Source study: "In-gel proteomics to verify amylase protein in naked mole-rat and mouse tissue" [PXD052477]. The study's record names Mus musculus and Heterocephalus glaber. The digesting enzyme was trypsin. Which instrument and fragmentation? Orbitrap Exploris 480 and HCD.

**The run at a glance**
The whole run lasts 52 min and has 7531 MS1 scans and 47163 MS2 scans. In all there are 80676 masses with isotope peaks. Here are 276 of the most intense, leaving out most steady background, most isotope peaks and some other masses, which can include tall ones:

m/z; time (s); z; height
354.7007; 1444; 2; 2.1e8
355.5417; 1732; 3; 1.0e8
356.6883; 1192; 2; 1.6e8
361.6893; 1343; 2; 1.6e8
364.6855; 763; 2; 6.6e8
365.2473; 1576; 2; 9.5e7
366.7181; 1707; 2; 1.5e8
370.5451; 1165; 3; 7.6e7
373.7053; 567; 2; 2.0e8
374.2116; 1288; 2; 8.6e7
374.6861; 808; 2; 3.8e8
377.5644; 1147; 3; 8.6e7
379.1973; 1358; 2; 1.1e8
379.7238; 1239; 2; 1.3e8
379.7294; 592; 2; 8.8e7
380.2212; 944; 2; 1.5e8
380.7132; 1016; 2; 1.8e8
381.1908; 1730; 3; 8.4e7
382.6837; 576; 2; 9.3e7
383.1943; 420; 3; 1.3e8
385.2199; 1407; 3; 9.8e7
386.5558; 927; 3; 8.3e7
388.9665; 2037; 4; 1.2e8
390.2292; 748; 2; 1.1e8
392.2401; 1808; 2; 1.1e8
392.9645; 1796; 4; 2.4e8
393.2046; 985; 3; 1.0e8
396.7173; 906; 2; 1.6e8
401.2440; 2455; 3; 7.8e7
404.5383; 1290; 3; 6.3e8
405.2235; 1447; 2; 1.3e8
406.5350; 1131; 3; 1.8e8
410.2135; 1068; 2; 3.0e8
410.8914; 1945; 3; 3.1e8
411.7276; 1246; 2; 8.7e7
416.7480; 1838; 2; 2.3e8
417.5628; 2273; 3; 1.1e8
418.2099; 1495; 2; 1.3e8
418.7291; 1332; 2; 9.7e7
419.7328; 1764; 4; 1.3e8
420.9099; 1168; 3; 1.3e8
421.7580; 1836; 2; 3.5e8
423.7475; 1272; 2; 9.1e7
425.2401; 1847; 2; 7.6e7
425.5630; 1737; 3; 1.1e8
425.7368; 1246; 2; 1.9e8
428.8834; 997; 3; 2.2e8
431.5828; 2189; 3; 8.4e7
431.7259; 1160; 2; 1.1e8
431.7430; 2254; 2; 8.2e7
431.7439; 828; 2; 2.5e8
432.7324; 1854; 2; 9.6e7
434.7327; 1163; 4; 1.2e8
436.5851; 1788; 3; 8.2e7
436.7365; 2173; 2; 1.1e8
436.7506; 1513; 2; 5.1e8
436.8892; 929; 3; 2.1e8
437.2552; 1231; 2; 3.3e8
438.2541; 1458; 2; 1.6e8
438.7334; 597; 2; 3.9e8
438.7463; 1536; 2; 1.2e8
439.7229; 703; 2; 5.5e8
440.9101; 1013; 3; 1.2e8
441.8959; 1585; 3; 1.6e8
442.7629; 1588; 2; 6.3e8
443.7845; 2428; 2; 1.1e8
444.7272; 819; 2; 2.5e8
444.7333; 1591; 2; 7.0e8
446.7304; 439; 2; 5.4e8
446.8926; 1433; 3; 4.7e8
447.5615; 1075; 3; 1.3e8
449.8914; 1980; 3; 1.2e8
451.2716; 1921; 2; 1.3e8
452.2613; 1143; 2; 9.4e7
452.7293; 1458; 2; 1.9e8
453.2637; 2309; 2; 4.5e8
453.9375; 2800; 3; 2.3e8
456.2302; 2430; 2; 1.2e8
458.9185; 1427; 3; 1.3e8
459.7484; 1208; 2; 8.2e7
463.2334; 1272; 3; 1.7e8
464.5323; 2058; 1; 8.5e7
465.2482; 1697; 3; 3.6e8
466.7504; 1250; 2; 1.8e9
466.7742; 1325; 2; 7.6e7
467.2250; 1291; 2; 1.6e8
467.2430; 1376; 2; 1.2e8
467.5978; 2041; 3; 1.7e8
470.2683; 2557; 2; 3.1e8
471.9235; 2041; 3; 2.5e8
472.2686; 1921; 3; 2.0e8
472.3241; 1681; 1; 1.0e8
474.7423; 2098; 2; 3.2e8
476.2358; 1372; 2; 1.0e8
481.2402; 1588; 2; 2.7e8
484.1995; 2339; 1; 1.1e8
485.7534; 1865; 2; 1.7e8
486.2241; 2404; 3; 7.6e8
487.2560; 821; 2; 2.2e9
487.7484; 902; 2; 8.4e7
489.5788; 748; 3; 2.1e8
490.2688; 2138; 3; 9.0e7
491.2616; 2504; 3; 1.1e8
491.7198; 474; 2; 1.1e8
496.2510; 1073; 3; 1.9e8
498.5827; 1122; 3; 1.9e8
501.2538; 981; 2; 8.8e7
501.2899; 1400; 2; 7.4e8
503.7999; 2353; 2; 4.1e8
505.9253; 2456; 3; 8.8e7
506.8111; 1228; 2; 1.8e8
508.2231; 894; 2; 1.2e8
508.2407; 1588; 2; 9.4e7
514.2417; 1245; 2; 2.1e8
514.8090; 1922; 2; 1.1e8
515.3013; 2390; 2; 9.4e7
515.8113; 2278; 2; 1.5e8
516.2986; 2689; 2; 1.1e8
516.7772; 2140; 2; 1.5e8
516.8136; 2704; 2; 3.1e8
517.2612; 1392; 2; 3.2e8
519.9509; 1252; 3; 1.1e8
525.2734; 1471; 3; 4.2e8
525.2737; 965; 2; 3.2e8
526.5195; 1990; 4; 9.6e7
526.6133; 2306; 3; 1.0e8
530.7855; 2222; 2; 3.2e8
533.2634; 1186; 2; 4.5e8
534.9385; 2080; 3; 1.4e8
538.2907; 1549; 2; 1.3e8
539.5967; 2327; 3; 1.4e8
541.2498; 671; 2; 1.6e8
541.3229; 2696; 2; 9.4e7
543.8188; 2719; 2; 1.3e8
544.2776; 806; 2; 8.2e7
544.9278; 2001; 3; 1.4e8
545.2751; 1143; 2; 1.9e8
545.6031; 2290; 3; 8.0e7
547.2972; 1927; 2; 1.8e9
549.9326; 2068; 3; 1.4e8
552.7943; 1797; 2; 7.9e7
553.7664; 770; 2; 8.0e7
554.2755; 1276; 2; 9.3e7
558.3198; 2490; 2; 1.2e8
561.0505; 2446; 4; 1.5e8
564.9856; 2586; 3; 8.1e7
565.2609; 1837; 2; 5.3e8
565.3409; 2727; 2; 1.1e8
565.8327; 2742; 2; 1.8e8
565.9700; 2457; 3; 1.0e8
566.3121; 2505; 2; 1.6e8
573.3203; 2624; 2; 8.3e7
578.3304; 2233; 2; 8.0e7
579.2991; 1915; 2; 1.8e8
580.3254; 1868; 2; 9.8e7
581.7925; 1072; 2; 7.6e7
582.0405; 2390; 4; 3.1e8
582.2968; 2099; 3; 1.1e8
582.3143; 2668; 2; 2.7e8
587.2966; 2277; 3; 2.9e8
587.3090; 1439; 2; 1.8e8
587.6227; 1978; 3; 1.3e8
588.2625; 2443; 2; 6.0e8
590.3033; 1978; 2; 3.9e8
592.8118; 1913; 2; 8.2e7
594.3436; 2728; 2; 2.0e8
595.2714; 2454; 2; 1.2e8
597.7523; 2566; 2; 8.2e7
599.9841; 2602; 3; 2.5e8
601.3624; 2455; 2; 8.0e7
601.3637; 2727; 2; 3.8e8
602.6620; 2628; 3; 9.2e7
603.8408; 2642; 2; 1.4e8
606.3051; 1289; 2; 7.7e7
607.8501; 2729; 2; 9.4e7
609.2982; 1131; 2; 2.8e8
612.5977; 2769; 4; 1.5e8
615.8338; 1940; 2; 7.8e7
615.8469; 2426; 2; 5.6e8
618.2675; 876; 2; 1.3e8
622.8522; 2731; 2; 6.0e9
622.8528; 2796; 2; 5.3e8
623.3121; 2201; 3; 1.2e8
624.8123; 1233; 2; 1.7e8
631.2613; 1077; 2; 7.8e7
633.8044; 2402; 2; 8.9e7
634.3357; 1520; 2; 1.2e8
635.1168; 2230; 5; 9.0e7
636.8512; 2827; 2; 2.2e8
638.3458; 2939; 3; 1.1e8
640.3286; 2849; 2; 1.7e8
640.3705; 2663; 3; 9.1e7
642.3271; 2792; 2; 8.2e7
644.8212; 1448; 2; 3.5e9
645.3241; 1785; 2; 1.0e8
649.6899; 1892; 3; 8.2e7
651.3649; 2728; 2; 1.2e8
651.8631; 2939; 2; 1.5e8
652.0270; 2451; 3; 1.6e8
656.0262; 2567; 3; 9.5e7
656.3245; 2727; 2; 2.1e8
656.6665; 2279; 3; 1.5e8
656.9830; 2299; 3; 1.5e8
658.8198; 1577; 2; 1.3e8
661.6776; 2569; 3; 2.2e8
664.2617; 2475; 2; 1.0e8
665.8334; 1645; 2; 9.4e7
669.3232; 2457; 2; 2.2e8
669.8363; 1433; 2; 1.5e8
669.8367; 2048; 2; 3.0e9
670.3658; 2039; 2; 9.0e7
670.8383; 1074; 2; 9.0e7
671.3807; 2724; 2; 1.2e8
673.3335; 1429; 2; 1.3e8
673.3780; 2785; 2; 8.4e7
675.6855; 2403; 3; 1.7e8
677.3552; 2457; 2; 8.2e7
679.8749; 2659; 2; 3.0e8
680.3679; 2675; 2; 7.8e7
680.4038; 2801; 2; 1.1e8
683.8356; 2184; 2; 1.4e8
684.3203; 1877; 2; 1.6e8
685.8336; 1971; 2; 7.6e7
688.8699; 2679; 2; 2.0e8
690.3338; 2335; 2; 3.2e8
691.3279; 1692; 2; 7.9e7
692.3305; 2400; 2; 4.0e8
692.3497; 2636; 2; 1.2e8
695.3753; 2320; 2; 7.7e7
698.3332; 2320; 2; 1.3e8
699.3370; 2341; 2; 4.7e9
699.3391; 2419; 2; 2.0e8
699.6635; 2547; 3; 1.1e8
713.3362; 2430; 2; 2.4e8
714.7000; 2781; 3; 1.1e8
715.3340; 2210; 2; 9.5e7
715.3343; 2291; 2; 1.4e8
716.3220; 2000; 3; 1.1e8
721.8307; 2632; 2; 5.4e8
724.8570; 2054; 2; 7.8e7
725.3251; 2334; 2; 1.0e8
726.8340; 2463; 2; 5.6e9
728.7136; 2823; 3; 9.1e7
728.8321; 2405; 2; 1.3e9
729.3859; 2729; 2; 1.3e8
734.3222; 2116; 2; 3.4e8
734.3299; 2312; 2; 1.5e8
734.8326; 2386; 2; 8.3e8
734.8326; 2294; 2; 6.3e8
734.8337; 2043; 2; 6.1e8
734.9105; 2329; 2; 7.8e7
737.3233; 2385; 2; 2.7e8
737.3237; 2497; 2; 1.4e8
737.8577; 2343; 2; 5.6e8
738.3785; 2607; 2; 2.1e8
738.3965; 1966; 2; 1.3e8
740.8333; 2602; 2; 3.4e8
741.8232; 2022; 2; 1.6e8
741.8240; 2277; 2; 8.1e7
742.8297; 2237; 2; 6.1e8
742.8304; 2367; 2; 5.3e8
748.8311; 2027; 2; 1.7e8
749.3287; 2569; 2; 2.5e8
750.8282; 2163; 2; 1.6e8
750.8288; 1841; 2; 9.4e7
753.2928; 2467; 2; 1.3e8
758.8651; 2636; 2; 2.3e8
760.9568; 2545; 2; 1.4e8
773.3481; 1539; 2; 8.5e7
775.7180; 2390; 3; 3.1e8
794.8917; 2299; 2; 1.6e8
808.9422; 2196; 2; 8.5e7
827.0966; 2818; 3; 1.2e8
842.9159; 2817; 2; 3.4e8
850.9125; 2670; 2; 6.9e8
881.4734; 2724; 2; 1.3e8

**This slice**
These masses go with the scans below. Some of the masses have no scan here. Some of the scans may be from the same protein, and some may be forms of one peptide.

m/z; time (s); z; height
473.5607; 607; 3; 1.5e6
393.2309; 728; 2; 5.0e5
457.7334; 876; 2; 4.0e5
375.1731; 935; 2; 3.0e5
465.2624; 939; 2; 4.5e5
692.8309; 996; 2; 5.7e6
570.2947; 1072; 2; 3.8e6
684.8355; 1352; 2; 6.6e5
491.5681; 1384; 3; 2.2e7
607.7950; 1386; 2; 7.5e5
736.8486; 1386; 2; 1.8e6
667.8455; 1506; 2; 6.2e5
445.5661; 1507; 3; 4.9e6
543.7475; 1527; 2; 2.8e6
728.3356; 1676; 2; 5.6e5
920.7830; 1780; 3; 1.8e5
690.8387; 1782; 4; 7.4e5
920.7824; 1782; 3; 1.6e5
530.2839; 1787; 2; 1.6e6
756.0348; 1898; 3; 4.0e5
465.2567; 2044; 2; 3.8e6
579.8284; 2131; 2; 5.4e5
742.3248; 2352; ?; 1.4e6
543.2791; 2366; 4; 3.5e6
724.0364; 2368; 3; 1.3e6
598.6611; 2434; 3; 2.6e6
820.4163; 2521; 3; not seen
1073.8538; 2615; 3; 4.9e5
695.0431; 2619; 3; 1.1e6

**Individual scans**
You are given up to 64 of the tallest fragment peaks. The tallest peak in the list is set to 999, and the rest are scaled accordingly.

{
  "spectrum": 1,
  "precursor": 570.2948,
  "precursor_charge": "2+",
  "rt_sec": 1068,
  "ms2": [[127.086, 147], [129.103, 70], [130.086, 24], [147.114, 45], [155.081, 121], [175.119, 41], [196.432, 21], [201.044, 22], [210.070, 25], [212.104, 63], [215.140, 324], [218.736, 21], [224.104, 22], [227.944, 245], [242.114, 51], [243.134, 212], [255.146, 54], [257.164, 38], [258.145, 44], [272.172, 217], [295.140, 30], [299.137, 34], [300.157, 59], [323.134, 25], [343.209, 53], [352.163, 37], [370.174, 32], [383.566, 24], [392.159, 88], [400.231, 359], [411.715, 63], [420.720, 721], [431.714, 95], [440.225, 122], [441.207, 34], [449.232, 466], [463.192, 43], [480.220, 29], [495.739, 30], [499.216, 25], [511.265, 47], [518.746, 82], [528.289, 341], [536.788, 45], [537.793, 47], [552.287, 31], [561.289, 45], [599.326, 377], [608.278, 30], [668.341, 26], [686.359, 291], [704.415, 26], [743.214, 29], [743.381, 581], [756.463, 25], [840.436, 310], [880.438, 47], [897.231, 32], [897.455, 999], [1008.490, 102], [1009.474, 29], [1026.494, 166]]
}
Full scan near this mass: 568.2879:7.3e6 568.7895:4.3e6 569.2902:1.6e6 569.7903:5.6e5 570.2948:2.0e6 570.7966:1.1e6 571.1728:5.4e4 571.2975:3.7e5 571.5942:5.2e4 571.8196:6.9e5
Annotation: y10 at 897.455; y9++ at 420.720; y8 at 743.381; y10++ at 449.232; y6 at 599.326; y4 at 400.231; y5 at 528.289; a2 at 215.140; y9 at 840.436; y7 at 686.359; y2 at 272.172; b2 at 243.134; y11 at 1026.494; internal GP-CO at 127.086; y10-H2O++ at 440.225; internal GP at 155.081; y11-H2O at 1008.490; internal GPG at 212.104; y9-H2O++ at 411.715; b3 at 300.157; y2-NH3 at 255.146; y3 at 343.209; internal PGS at 242.114; y5-NH3 at 511.265; precursor-H2O++ at 561.289; y1 at 175.119; internal GPGS at 299.137; internal PGSAQ at 441.207; y11-NH3 at 1009.474; internal PGS-H2O at 224.104
Best candidate: LEGPGSAQGAPR
Conf.: confident
Next best: none
Protein: (3R)-3-hydroxyacyl-CoA dehydrogenase (Hsd17b8, A0AAX6P9R6, Heterocephalus glaber)

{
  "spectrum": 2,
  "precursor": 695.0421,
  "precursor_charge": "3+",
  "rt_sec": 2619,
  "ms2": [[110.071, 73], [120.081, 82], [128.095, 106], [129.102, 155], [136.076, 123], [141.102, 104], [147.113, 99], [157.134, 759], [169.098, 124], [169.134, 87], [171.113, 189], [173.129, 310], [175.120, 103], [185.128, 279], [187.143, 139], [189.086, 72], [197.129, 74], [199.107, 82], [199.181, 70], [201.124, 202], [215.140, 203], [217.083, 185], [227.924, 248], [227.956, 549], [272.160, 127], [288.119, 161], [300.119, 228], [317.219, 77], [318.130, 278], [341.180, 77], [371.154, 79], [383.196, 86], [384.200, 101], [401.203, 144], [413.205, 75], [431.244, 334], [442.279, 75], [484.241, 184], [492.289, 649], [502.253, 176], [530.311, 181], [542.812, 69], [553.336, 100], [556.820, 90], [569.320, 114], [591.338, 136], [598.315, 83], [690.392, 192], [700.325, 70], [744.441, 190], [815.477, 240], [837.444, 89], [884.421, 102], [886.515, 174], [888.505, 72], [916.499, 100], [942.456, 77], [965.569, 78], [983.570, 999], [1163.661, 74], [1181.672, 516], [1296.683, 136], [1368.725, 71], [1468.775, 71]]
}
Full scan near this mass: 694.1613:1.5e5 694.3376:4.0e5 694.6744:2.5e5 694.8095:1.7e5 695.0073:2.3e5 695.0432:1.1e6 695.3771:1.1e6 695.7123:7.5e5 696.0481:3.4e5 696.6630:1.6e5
Annotation: y9 at 983.570; a2 at 157.134; y9++ at 492.289; y11 at 1181.672; y3 at 431.244; internal IS-CO at 173.129; b2 at 185.128; internal SET at 318.130; y7 at 815.477; internal SET-H2O at 300.119; internal TL at 215.140; internal IS at 201.124; y6 at 744.441; internal PT-CO at 171.113; internal SE at 217.083; b5-H2O at 484.241; y4 at 530.311; b5 at 502.253; y8 at 886.515; internal TAD at 288.119; y1-H2O at 129.102; b4 at 401.203; internal TL-CO at 187.143; y12 at 1296.683; y11++ at 591.338; b3 at 272.160; internal PA at 169.098; internal PA-CO at 141.102; internal PAATIV at 553.336; y1 at 147.113; b4-H2O at 383.196; imm. F at 120.081; internal PT at 199.107; y9-H2O at 965.569; internal TPAA at 341.180; internal TL-H2O at 197.129; y11-H2O at 1163.661; imm. H at 110.071; internal SE-CO at 189.086; y14 at 1468.775; y10++ at 542.812
Best candidate: AISETLTADPTPAATIVHFK
Conf.: confident
Next best: none
Protein: Tensin-1 (Tns1, A0AAX6RPT0, Heterocephalus glaber)

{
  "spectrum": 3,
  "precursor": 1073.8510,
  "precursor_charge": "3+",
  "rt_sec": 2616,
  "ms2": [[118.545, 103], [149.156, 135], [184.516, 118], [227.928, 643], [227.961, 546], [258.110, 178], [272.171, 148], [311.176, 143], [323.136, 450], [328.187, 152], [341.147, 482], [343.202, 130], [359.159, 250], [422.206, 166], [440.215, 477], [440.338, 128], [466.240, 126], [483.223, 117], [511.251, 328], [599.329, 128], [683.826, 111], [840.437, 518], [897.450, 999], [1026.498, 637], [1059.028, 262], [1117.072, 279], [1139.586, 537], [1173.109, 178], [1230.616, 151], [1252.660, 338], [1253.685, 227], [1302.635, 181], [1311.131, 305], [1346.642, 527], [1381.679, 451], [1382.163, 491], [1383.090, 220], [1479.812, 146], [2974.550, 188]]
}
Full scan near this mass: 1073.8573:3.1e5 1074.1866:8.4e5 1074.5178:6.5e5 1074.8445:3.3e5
Relative to scan 1, this peptide measures about 2079.96 Da heavier. Recurring here: scan 1's y2, y3, y6, y9, y10 and y11.
Annotation: y10 at 897.450; y11 at 1026.498; y12 at 1139.586; b28++ at 1346.642; y9 at 840.437; b4-H2O at 341.147; b5-H2O at 440.215; y28++ at 1381.679; y13 at 1252.660; b6-H2O at 511.251; b27++ at 1311.131; y22++ at 1059.028; b4 at 359.159; b3 at 258.110; y24++ at 1173.109; y25++ at 1230.616; y2 at 272.171; y15 at 1479.812; y3 at 343.202; y6 at 599.329
Best candidate: EGATVAAC(cam)DLN(deam)GAAAHETVQLLEGPGSAQGAPR
Conf.: fairly confident
Next best: none
Protein: (3R)-3-hydroxyacyl-CoA dehydrogenase (Hsd17b8, A0AAX6P9R6, Heterocephalus glaber)

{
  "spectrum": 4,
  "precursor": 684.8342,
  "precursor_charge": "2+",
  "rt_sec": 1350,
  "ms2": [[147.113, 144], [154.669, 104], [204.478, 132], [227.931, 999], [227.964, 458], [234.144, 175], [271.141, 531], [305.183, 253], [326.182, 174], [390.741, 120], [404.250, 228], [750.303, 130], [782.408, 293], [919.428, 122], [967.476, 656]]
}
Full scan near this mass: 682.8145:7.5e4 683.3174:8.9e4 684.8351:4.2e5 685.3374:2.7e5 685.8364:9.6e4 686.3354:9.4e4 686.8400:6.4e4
Annotation: y9 at 967.476; b3 at 271.141; y7 at 782.408; y3 at 305.183; y4 at 404.250; y2 at 234.144; y1 at 147.113
Best candidate: VGNMGQTNYVASK
Conf.: confident
Next best: none
Protein: (3R)-3-hydroxyacyl-CoA dehydrogenase (Hsd17b8, A0AAX6P9R6, Heterocephalus glaber)

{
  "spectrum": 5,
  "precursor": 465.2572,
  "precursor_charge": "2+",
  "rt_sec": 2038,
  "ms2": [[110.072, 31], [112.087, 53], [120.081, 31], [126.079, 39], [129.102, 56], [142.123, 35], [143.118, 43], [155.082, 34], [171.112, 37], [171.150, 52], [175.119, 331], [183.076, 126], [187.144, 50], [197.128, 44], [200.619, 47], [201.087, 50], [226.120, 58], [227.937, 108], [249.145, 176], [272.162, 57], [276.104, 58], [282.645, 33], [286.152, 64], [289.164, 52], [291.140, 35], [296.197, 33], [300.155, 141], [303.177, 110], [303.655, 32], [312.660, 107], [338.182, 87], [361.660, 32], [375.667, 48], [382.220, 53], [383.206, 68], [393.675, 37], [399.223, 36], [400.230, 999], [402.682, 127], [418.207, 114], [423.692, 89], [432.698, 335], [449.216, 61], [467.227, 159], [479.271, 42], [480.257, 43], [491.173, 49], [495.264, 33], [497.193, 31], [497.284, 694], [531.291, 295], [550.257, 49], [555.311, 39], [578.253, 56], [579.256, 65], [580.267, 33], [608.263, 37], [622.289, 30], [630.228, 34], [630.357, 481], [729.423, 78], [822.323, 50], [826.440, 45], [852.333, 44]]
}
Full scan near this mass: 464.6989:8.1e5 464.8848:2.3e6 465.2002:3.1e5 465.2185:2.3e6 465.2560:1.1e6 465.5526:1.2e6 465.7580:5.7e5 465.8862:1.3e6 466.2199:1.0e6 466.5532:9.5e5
Annotation: y5 at 630.357; y1 at 175.119; y4 at 531.291; b3 at 300.155; b2-H2O at 183.076; y3 at 418.207; y6 at 729.423; a3 at 272.162; imm. R-NH3 at 112.087; y2 at 289.164; b2 at 201.087; b4 at 399.223
Best candidate: (ac)-SAVVLENR
Conf.: confident
Next best: none
Protein: phenylalanine 4-monooxygenase (GW7_17725, G5AMD7, Heterocephalus glaber)

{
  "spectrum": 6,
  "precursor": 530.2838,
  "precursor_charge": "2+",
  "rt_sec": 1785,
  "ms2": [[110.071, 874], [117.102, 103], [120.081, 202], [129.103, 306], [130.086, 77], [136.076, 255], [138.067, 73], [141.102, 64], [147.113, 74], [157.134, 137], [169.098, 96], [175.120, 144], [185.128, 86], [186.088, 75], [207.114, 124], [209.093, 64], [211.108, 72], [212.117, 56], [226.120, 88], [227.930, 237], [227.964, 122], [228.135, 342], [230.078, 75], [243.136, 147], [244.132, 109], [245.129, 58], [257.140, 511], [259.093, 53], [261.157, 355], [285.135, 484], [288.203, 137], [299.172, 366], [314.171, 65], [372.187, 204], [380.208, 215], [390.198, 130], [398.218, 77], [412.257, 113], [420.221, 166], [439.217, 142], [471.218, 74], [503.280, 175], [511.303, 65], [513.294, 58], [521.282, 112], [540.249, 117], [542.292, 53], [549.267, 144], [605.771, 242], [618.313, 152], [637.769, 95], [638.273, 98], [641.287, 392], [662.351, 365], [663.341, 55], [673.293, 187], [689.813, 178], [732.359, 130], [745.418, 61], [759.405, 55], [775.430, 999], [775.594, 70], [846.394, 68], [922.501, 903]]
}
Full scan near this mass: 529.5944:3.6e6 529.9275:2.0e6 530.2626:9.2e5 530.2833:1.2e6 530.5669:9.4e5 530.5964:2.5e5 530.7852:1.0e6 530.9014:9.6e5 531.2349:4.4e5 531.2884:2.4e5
Annotation: y7 at 775.430; y8 at 922.501; imm. H at 110.071; a2 at 257.140; b2 at 285.135; y6 at 662.351; b3-H2O at 380.208; imm. F at 120.081; y4 at 420.221; internal IE at 243.136; y1 at 175.120; y5 at 549.267; precursor-H2O++ at 521.282; b3 at 398.218; b4 at 511.303; y2-NH3 at 245.129
Best candidate: HFLIETGSR
Conf.: confident
Next best: none
Protein: Tensin-1 (Tns1, A0AAX6RPT0, Heterocephalus glaber)
Another precursor seems to contribute: VQALEEANNDLENK, charge 3, m/z 529.59; its peaks: y1 at 147.113; b2 at 228.135; y2 at 261.157; b3 at 299.172; y3 at 390.198; b4 at 412.257; y4 at 503.280; y5 at 618.313; y7 at 846.394

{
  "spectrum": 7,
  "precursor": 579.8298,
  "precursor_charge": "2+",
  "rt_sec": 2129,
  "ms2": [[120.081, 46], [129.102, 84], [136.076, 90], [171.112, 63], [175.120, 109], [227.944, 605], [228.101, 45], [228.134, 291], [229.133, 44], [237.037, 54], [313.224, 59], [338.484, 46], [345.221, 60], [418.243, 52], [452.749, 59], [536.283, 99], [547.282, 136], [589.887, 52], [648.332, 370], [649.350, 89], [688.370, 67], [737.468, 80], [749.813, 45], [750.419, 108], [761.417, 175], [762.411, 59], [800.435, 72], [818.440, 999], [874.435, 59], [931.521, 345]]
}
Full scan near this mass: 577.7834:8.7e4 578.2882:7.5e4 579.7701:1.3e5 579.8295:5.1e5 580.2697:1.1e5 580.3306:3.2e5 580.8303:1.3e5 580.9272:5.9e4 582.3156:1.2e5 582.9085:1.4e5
Annotation: y8 at 818.440; y6 at 648.332; y9 at 931.521; b3 at 228.134; y7 at 761.417; y5 at 547.282; y1 at 175.120; y8-H2O at 800.435; internal IG at 171.112; y4 at 418.243; y2-NH3 at 229.133
Best candidate: AGVIGLTQ(deam)TAAR
Conf.: confident
Next best: none
Protein: (3R)-3-hydroxyacyl-CoA dehydrogenase (Hsd17b8, A0AAX6P9R6, Heterocephalus glaber)

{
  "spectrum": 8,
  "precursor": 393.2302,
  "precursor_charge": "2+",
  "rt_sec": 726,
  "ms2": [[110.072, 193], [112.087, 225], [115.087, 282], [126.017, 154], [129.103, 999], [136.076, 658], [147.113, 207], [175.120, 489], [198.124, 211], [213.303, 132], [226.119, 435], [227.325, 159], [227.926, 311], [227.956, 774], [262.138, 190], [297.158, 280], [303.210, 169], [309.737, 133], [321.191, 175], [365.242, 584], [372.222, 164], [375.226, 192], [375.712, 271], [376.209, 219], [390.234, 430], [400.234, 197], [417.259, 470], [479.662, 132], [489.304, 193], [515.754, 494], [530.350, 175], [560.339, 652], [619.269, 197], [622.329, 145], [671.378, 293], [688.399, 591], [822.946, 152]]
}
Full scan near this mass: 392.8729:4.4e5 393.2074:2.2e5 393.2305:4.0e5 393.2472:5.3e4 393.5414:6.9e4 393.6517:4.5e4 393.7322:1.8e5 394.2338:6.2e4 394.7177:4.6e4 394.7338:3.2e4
Annotation: y1-H2O at 129.103; y5 at 560.339; y6 at 688.399; b2 at 226.119; y3 at 390.234; y6-NH3 at 671.378; b3 at 297.158; a2 at 198.124; y1 at 147.113; y4 at 489.304; y2 at 262.138; y3-H2O at 372.222; b6-NH3 at 622.329
Best candidate: PQAVKDK
Conf.: confident
Next best: none
Protein: (3R)-3-hydroxyacyl-CoA dehydrogenase (Hsd17b8, A0AAX6P9R6, Heterocephalus glaber)

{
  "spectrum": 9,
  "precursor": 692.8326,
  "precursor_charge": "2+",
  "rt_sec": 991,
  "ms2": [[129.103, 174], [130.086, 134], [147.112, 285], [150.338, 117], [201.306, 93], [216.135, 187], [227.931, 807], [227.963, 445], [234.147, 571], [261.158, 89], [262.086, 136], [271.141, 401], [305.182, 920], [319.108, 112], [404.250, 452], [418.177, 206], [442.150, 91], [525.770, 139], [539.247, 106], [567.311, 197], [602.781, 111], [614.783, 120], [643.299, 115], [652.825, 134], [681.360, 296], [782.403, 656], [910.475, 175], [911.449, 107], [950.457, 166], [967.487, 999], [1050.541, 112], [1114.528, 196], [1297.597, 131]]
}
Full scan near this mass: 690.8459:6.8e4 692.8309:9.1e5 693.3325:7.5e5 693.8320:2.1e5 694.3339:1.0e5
Against scan 4, the neutral mass is about 16.00 Da heavier. Recurring here: that scan's b3, y1, y2, y3, y4, y7 and y9.
Annotation: y9 at 967.487; y3 at 305.182; y7 at 782.403; y2 at 234.147; y4 at 404.250; b3 at 271.141; y6 at 681.360; y1 at 147.112; b4 at 418.177; y5 at 567.311; y10 at 1114.528; y2-H2O at 216.135; y8 at 910.475; a2 at 129.103; y9-NH3 at 950.457; internal NM(ox) at 262.086; y1-NH3 at 130.086; y11++ at 614.783; y12++ at 643.299; internal GNM(ox) at 319.108
Best candidate: VGNM(ox)GQTNYVASK
Conf.: confident
Next best: none
Protein: (3R)-3-hydroxyacyl-CoA dehydrogenase (Hsd17b8, A0AAX6P9R6, Heterocephalus glaber)

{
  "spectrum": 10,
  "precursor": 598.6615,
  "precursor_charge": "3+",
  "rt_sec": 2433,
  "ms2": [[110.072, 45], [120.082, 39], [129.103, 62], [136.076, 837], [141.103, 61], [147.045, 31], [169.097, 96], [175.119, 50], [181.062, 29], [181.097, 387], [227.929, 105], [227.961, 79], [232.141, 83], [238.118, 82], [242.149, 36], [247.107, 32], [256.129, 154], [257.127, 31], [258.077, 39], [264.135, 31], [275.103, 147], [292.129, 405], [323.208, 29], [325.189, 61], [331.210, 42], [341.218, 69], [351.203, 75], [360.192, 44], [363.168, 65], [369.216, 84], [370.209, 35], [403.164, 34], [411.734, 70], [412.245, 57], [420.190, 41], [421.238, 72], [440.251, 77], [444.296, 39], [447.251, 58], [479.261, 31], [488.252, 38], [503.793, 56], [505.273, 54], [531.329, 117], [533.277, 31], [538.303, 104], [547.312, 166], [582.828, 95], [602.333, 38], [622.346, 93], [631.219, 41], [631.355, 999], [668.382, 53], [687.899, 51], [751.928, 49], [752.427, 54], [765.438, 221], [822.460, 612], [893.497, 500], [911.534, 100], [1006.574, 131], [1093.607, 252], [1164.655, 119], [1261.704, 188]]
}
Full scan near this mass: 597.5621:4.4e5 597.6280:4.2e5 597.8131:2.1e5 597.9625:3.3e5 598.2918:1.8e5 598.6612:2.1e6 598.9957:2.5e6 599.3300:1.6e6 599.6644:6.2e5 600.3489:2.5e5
Annotation: y13++ at 631.355; imm. Y at 136.076; y8 at 822.460; y9 at 893.497; b2 at 292.129; y11 at 1093.607; y7 at 765.438; y13 at 1261.704; y11++ at 547.312; internal PAS at 256.129; b2-NH3 at 275.103; y10 at 1006.574; y12 at 1164.655; y5 at 531.329; y11-H2O++ at 538.303; internal PA at 169.097; y12++ at 582.828; y13-H2O++ at 622.346; internal LPAS at 369.216; y2 at 232.141; internal PAS-H2O at 238.118; internal PASLA at 440.251; y8++ at 411.734; b3 at 363.168; internal PA-CO at 141.103; y9++ at 447.251; y10++ at 503.793; y16++ isotope at 752.427; y6 at 668.382; y14++ at 687.899; y1 at 175.119; y16++ at 751.928; imm. H at 110.072; y3 at 331.210; b4 at 420.190; y4 at 444.296; internal AGL at 242.149; internal QAGL at 370.209; b4-NH3 at 403.164; a2 at 264.135; internal QAG at 257.127; b5 at 533.277
Best candidate: YQAGLPASLAGPHSIVGR
Conf.: confident
Next best: none
Protein: Superoxide dismutase [Cu-Zn] (Sod3, A0AAX6PB25, Heterocephalus glaber)

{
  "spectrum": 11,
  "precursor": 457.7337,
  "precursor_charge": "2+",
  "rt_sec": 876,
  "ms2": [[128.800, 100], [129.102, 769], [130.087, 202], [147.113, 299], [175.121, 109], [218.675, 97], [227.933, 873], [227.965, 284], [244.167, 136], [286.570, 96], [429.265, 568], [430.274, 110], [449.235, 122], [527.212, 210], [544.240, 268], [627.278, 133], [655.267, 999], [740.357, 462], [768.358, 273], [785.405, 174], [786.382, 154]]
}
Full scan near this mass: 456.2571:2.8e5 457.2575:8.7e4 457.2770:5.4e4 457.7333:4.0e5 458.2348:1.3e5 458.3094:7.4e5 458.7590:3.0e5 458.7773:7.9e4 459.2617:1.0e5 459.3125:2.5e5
Annotation: none made
Best candidate: not identified

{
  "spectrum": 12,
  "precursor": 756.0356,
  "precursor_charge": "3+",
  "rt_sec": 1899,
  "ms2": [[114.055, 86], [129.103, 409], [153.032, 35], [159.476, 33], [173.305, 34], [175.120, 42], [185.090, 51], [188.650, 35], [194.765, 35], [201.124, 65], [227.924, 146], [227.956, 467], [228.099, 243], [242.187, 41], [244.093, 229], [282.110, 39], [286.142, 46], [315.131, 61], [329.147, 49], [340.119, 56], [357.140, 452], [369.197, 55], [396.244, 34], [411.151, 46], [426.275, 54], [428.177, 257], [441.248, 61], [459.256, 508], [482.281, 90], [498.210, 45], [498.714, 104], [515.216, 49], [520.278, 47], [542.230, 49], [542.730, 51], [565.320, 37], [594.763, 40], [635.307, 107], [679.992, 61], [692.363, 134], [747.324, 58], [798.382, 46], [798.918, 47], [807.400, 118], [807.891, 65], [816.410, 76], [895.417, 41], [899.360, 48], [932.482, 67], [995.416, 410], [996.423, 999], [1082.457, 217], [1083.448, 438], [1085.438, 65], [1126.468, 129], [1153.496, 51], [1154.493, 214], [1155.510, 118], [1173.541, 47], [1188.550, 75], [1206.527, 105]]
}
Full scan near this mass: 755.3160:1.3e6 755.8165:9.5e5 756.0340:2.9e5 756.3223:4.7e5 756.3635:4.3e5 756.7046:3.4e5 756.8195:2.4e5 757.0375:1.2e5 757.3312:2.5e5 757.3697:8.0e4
Annotation: none made
Best candidate: no confident match

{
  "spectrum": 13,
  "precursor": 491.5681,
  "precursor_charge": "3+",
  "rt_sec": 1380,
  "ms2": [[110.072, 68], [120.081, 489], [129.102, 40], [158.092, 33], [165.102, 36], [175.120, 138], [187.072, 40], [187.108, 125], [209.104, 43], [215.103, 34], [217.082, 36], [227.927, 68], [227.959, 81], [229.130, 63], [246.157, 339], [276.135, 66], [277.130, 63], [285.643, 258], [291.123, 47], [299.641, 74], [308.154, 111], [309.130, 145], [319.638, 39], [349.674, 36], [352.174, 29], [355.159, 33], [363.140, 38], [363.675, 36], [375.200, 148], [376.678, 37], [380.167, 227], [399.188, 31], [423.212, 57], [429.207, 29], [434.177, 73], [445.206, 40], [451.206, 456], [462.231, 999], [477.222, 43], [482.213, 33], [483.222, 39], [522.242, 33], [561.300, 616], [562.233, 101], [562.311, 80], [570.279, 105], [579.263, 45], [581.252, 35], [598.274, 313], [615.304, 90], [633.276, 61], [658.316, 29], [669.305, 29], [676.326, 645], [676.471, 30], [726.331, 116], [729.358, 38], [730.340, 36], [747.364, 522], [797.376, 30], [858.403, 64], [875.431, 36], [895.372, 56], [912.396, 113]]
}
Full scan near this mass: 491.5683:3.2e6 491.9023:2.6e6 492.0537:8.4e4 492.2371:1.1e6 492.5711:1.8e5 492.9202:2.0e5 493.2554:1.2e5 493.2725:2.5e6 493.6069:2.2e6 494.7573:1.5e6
Annotation: y4 at 462.231; y6 at 676.326; y5 at 561.300; y7 at 747.364; imm. F at 120.081; b5 at 451.206; y2 at 246.157; b6 at 598.274; b4 at 380.167; y3 at 375.200; b3 at 309.130; y1 at 175.120; internal VS at 187.108; b7 at 726.331; b9 at 912.396; a6 at 570.279; b6++ at 299.641; b5-NH3 at 434.177; imm. H at 110.072; internal FQ at 276.135; y8-NH3 at 858.403; y2-NH3 at 229.130; a5 at 423.212; b9-NH3 at 895.372; b3-H2O at 291.123; internal HA at 209.104; internal AD at 187.072; y4-NH3 at 445.206; y7-H2O at 729.358; b4-NH3 at 363.140; internal SE at 217.082; y7-NH3 at 730.340; y8 at 875.431; b6-NH3 at 581.252; internal DV at 215.103; b7-NH3++ at 355.159; y1-NH3 at 158.092; b8++ at 399.188; b8 at 797.376; y6-H2O at 658.316; a4 at 352.174; y8-H2O++ at 429.207
Best candidate: GNHAAFQADVSEAR
Conf.: confident
Next best: none
Protein: (3R)-3-hydroxyacyl-CoA dehydrogenase (Hsd17b8, A0AAX6P9R6, Heterocephalus glaber)

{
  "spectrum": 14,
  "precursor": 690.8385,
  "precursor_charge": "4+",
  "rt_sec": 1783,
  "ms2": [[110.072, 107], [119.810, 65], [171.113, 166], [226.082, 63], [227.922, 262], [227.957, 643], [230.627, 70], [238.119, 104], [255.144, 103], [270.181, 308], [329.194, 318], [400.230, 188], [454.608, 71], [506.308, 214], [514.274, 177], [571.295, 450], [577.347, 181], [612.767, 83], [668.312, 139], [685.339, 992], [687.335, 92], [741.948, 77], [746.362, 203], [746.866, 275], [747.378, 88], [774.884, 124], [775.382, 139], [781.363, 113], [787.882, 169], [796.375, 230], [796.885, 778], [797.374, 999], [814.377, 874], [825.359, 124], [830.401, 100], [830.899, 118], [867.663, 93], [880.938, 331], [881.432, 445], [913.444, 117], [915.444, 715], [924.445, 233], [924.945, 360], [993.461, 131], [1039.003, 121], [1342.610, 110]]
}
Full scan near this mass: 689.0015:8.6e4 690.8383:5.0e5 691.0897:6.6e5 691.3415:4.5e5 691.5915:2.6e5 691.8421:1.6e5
Annotation: y7 at 685.339; y8 at 814.377; b16++ at 796.885; b19-H2O++ at 915.444; y6 at 571.295; b18++ isotope at 881.432; b19++ isotope at 924.945; b18++ at 880.938; y3 at 329.194; b3 at 270.181; b15++ isotope at 746.866; b19++ at 924.445; y8-H2O at 796.375; b5 at 506.308; b15++ at 746.362; y4 at 400.230; b6 at 577.347; y5 at 514.274; b16-H2O++ at 787.882; b2 at 171.113; y7-NH3 at 668.312; b10 at 993.461; y9 at 913.444; imm. H at 110.072; y2-NH3 at 255.144; b26+++ at 830.401
Best candidate: AVVVHAGEDDLGRGDTPASVENGNAGPR
Conf.: confident
Next best: none
Protein: Superoxide dismutase [Cu-Zn] (Sod3, A0AAX6PB25, Heterocephalus glaber)

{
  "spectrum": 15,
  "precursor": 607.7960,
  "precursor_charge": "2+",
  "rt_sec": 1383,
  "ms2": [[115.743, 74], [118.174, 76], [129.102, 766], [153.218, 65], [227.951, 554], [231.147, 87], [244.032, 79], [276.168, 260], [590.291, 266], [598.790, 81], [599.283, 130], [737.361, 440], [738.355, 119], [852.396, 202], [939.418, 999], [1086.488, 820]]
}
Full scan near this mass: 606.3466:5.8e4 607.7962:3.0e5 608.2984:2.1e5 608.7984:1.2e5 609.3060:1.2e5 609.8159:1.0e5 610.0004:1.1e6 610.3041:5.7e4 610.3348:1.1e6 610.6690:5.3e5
Annotation: b8 at 939.418; y9 at 1086.488; y6 at 737.361; y5 at 590.291; b2 at 276.168; y7 at 852.396; precursor-NH3++ at 599.283; precursor-H2O++ at 598.790
Best candidate: KFSDFGQETR
Conf.: confident
Next best: none
Protein: phenylalanine 4-monooxygenase (GW7_17725, G5AMD7, Heterocephalus glaber)

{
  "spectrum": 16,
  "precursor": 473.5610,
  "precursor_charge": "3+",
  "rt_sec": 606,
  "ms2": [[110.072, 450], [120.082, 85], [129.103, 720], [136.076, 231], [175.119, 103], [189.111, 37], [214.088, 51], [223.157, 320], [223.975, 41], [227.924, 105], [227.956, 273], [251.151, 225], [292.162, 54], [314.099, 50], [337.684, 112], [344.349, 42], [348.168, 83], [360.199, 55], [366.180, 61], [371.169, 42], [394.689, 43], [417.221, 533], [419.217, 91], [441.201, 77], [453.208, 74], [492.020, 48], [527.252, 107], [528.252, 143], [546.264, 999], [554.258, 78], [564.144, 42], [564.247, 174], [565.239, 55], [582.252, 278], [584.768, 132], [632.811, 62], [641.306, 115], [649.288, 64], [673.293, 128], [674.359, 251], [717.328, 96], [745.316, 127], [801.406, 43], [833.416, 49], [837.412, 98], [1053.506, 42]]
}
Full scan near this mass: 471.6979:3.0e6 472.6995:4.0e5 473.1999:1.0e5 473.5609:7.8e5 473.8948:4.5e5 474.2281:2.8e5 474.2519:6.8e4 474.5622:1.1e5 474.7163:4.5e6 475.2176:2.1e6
Annotation: y5 at 546.264; y4 at 417.221; imm. H at 110.072; a2 at 223.157; b5 at 582.252; y6 at 674.359; imm. Y at 136.076; b2 at 251.151; b5-H2O at 564.247; y5-H2O at 528.252; y10++ at 584.768; b6 at 745.316; y11++ at 641.306; y6++ at 337.684; y9++ at 527.252; y1 at 175.119; y7 at 837.412; y7++ at 419.217; b3-H2O at 348.168; a5 at 554.258; b4 at 453.208; b3 at 366.180; y3 at 360.199; y9 at 1053.506
Best candidate: HIDSEYKEGGQR
Conf.: confident
Next best: none
Protein: Transmembrane protein 19 (Tmem19, G5BSY1, Heterocephalus glaber)

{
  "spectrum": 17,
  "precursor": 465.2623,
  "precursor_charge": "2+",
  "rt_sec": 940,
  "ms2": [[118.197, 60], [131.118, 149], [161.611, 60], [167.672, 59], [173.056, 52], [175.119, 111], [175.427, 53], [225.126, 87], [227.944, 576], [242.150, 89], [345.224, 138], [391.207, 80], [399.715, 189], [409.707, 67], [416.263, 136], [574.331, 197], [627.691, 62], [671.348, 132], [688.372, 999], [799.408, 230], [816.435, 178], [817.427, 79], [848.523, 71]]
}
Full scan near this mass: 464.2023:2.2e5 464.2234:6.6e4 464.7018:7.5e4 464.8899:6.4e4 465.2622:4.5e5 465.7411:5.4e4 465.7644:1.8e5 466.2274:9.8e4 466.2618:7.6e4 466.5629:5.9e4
Annotation: y7 at 688.372; y8-NH3 at 799.408; y6 at 574.331; y8-H2O++ at 399.715; y8 at 816.435; y3 at 345.224; y4 at 416.263; y7-NH3 at 671.348; y1 at 175.119; b2 at 242.150; b2-NH3 at 225.126
Best candidate: IQNGTAGIR
Conf.: confident
Next best: none
Protein: Heterogeneous nuclear ribonucleoprotein H2 (Hnrnph2, A0AAX6QD77, Heterocephalus glaber)

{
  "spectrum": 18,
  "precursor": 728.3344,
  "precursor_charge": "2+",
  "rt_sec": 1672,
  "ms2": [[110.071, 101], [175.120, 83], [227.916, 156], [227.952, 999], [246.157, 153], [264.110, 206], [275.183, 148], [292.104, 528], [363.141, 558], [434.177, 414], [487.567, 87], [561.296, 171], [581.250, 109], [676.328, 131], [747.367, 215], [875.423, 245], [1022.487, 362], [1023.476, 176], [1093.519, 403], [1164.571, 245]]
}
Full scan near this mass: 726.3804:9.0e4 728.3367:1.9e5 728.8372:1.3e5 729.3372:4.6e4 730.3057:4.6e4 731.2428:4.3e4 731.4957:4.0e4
Against scan 13, this peptide measures about 17.03 Da lighter. Recurring here: that scan's y1, y2, y5, y6, y7 and y8. Shifted by that mass: that scan's b3 to 292.104, b4 to 363.141, b5 to 434.177, b6 to 581.250.
Annotation: b4 at 363.141; b3 at 292.104; b5 at 434.177; y10 at 1093.519; y9 at 1022.487; y8 at 875.423; y11 at 1164.571; y7 at 747.367; a3 at 264.110; y5 at 561.296; y2 at 246.157; y6 at 676.328; b6 at 581.250; imm. H at 110.071; y1 at 175.120
Best candidate: GN(-nh3)HAAFQADVSEAR
Conf.: leaning
Next best: none
Protein: (3R)-3-hydroxyacyl-CoA dehydrogenase (Hsd17b8, A0AAX6P9R6, Heterocephalus glaber), if the peptide is right

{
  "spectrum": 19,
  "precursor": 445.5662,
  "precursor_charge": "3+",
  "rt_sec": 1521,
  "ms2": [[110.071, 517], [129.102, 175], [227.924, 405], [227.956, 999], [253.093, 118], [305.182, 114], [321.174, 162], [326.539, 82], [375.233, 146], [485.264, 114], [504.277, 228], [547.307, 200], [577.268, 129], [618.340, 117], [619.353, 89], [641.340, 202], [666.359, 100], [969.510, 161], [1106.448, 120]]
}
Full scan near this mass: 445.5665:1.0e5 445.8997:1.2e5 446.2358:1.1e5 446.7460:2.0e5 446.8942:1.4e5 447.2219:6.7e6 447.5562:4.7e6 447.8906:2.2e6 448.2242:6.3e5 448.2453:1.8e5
Annotation: imm. H at 110.071; y4 at 504.277; y5 at 641.340; y5++ at 321.174; y9 at 969.510; y3 at 375.233; b6-H2O at 577.268; b2 at 253.093; y9++ at 485.264
Best candidate: HDIGATVHELSR
Conf.: fairly confident
Next best: none
Protein: phenylalanine 4-monooxygenase (GW7_17725, G5AMD7, Heterocephalus glaber)

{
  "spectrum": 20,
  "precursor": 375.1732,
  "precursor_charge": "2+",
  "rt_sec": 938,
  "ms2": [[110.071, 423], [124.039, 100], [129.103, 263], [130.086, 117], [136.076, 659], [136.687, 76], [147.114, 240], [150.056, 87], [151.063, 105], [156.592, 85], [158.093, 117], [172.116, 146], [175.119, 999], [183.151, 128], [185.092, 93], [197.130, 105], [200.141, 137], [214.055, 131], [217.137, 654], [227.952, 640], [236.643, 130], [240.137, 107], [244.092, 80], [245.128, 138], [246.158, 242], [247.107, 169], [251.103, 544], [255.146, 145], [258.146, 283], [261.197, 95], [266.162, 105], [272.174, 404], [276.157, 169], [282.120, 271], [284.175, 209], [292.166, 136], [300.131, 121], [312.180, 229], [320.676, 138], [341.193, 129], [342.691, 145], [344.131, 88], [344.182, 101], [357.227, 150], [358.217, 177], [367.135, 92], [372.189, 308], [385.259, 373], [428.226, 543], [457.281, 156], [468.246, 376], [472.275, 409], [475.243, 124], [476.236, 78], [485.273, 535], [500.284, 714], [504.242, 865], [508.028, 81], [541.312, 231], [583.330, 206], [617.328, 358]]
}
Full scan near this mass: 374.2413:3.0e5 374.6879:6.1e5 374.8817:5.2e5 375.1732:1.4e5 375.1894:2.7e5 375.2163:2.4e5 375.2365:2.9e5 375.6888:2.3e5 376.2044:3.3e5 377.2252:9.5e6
Annotation: none made
Best candidate: none found

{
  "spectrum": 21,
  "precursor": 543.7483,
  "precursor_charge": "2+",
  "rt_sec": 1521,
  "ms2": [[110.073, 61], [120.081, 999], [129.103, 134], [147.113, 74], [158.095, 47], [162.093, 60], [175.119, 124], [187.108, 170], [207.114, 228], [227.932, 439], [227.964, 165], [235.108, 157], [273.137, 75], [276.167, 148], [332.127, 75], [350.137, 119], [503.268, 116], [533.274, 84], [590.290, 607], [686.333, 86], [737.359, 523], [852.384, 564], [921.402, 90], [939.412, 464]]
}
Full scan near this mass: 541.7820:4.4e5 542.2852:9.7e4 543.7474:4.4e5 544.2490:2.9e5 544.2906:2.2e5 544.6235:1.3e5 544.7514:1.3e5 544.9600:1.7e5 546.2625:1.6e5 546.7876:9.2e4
Compared with scan 15, the neutral mass is about 128.10 Da lighter. The peaks in common include that scan's y5, y6 and y7.
Annotation: imm. F at 120.081; y5 at 590.290; y7 at 852.384; y6 at 737.359; y8 at 939.412; a2 at 207.114; b2 at 235.108; y2 at 276.167; y1 at 175.119; b3 at 350.137; y8-H2O at 921.402; y4 at 533.274; b3-H2O at 332.127; y1-NH3 at 158.095
Best candidate: FSDFGQETR
Conf.: confident
Next best: none
Protein: phenylalanine 4-monooxygenase (GW7_17725, G5AMD7, Heterocephalus glaber)

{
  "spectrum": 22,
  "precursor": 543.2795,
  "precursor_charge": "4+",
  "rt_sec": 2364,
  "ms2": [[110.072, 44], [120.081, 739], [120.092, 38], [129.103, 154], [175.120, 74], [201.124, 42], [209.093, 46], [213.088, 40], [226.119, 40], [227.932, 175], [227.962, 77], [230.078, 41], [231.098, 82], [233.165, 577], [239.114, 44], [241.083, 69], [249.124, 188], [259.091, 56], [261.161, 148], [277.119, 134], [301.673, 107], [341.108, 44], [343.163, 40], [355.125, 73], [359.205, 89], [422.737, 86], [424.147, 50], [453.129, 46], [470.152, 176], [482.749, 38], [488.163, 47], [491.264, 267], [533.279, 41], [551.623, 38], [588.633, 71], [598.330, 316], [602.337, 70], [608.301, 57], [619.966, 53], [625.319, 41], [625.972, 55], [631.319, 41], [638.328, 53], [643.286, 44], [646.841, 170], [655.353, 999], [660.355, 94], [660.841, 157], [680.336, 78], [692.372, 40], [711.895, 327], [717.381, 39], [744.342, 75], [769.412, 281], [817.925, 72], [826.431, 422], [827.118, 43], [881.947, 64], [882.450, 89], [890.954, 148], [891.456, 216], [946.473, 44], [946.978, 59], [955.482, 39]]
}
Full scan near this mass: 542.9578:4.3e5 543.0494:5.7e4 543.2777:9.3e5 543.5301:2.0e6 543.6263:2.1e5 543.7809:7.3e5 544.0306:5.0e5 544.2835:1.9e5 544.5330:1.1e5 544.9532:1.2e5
Annotation: y11++ at 655.353; imm. F at 120.081; a2 at 233.165; y14++ at 826.431; y12++ at 711.895; y10++ at 598.330; y13++ at 769.412; y8++ at 491.264; y15++ isotope at 891.456; internal FE-CO at 249.124; y11-NH3++ at 646.841; b2 at 261.161; y15++ at 890.954; internal FE at 277.119; y5++ at 301.673; y15-NH3++ at 882.450; y3 at 359.205; y7++ at 422.737; internal EE-CO at 231.098; y1 at 175.120; y14-NH3++ at 817.925; y5 at 602.337; internal EE-H2O at 241.083; y15-H2O++ at 881.947; b16-NH3++ isotope at 946.978; internal EE at 259.091; internal EEND at 488.163; internal TH at 239.114; b16-NH3++ at 946.473; imm. H at 110.072; internal ND at 230.078; y9-NH3++ at 533.279; internal NDI at 343.163; y16++ at 955.482; y8-NH3++ at 482.749
Best candidate: LFEENDINLTHIESRPSR
Conf.: confident
Next best: none
Protein: phenylalanine 4-monooxygenase (GW7_17725, G5AMD7, Heterocephalus glaber)

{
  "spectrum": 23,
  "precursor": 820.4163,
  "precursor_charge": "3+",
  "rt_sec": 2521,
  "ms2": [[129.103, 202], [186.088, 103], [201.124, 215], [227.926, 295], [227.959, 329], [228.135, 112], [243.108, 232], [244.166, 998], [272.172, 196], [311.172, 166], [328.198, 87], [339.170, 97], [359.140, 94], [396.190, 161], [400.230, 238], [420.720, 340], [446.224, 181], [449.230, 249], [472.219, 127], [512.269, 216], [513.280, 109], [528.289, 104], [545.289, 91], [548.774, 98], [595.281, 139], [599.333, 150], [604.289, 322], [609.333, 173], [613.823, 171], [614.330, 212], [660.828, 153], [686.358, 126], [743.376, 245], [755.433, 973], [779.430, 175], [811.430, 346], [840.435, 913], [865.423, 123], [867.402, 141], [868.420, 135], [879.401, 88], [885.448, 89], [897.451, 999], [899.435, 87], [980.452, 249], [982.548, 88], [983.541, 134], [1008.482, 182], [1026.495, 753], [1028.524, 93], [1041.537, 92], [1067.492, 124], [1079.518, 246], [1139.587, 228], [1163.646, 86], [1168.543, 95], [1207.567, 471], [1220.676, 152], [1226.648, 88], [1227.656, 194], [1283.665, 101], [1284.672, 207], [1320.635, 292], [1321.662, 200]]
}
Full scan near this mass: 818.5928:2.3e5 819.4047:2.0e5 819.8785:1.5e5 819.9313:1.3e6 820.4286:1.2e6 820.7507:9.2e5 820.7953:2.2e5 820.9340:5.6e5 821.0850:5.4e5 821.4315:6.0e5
Compared with scan 1, this peptide measures about 1319.65 Da heavier. The peaks in common include that scan's y6, y7, y8, y9, y9++, y10, y10++ and y11.
Annotation: y10 at 897.451; y9 at 840.435; y11 at 1026.495; b12 at 1207.567; y9++ at 420.720; b12++ at 604.289; b13 at 1320.635; b10 at 980.452; y10++ at 449.230; b11 at 1079.518; y8 at 743.376; y4 at 400.230; internal NGA at 243.108; y12 at 1139.587; a2 at 201.124; y2 at 272.172; y11-H2O at 1008.482; b13++ at 660.828; y6 at 599.333; b7-H2O at 595.281; y7 at 686.358; internal LN at 228.135; y5 at 528.289; internal QG at 186.088; b9 at 879.401
Best candidate: DLNGAAAHETVQLLEGPGSAQGAPR
Conf.: confident
Next best: none
Protein: (3R)-3-hydroxyacyl-CoA dehydrogenase (Hsd17b8, A0AAX6P9R6, Heterocephalus glaber)

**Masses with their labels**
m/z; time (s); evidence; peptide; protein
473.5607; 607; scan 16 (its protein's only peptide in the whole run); HIDSEYKEGGQR; Tmem19 (rests on one peptide)
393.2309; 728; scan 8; PQAVKDK; Hsd17b8
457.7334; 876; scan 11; unknown; -
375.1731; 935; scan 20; unknown; -
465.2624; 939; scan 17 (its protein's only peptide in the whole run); IQNGTAGIR; Hnrnph2 (rests on one peptide)
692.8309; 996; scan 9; VGNM(ox)GQTNYVASK; Hsd17b8
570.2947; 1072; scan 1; LEGPGSAQGAPR; Hsd17b8
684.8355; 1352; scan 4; VGNMGQTNYVASK; Hsd17b8
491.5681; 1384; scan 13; GNHAAFQADVSEAR; Hsd17b8
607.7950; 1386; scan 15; KFSDFGQETR; phenylalanine 4-monooxygenase (G5AMD7)
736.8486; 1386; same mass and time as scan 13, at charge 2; GNHAAFQADVSEAR; Hsd17b8
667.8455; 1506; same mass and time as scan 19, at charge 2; HDIGATVHELSR; phenylalanine 4-monooxygenase (G5AMD7)
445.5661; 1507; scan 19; HDIGATVHELSR; phenylalanine 4-monooxygenase (G5AMD7)
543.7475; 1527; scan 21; FSDFGQETR; phenylalanine 4-monooxygenase (G5AMD7)
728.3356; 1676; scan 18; GN(-nh3)HAAFQADVSEAR (uncertain); Hsd17b8, if the peptide is right
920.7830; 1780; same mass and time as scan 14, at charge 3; AVVVHAGEDDLGRGDTPASVENGNAGPR; Sod3
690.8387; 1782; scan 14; AVVVHAGEDDLGRGDTPASVENGNAGPR; Sod3
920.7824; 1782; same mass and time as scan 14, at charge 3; AVVVHAGEDDLGRGDTPASVENGNAGPR; Sod3
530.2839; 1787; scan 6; HFLIETGSR; Tns1
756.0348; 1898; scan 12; unknown; -
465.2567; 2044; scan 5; (ac)-SAVVLENR; phenylalanine 4-monooxygenase (G5AMD7)
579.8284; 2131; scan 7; AGVIGLTQ(deam)TAAR; Hsd17b8
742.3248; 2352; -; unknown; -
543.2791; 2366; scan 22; LFEENDINLTHIESRPSR; phenylalanine 4-monooxygenase (G5AMD7)
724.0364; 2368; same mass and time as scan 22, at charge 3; LFEENDINLTHIESRPSR; phenylalanine 4-monooxygenase (G5AMD7)
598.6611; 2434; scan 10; YQAGLPASLAGPHSIVGR; Sod3
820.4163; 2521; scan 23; DLNGAAAHETVQLLEGPGSAQGAPR; Hsd17b8
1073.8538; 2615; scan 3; EGATVAAC(cam)DLN(deam)GAAAHETVQLLEGPGSAQGAPR; Hsd17b8
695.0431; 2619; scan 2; AISETLTADPTPAATIVHFK; Tns1

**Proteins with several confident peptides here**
- Scans 1, 3, 4, 7, 8, 9, 13 and 23: 7 peptides of (3R)-3-hydroxyacyl-CoA dehydrogenase (Hsd17b8, A0AAX6P9R6, Heterocephalus glaber). These scans cover residues 32-78, 159-183 and 209-215 of its 259 residues. Scan 18 may belong here too.
- Scans 2 and 6: 2 peptides of Tensin-1 (Tns1, A0AAX6RPT0, Heterocephalus glaber). These scans cover residues 1605-1613 and 1700-1719 of its 1814 residues.
- Scans 5, 15, 19, 21 and 22: 5 peptides of phenylalanine 4-monooxygenase (GW7_17725, G5AMD7, Heterocephalus glaber). These scans cover residues 2-9, 14-23, 54-71 and 100-111 of its 613 residues.
- Scans 10 and 14: 2 peptides of Superoxide dismutase [Cu-Zn] (Sod3, A0AAX6PB25, Heterocephalus glaber). These scans cover residues 163-208 of its 244 residues.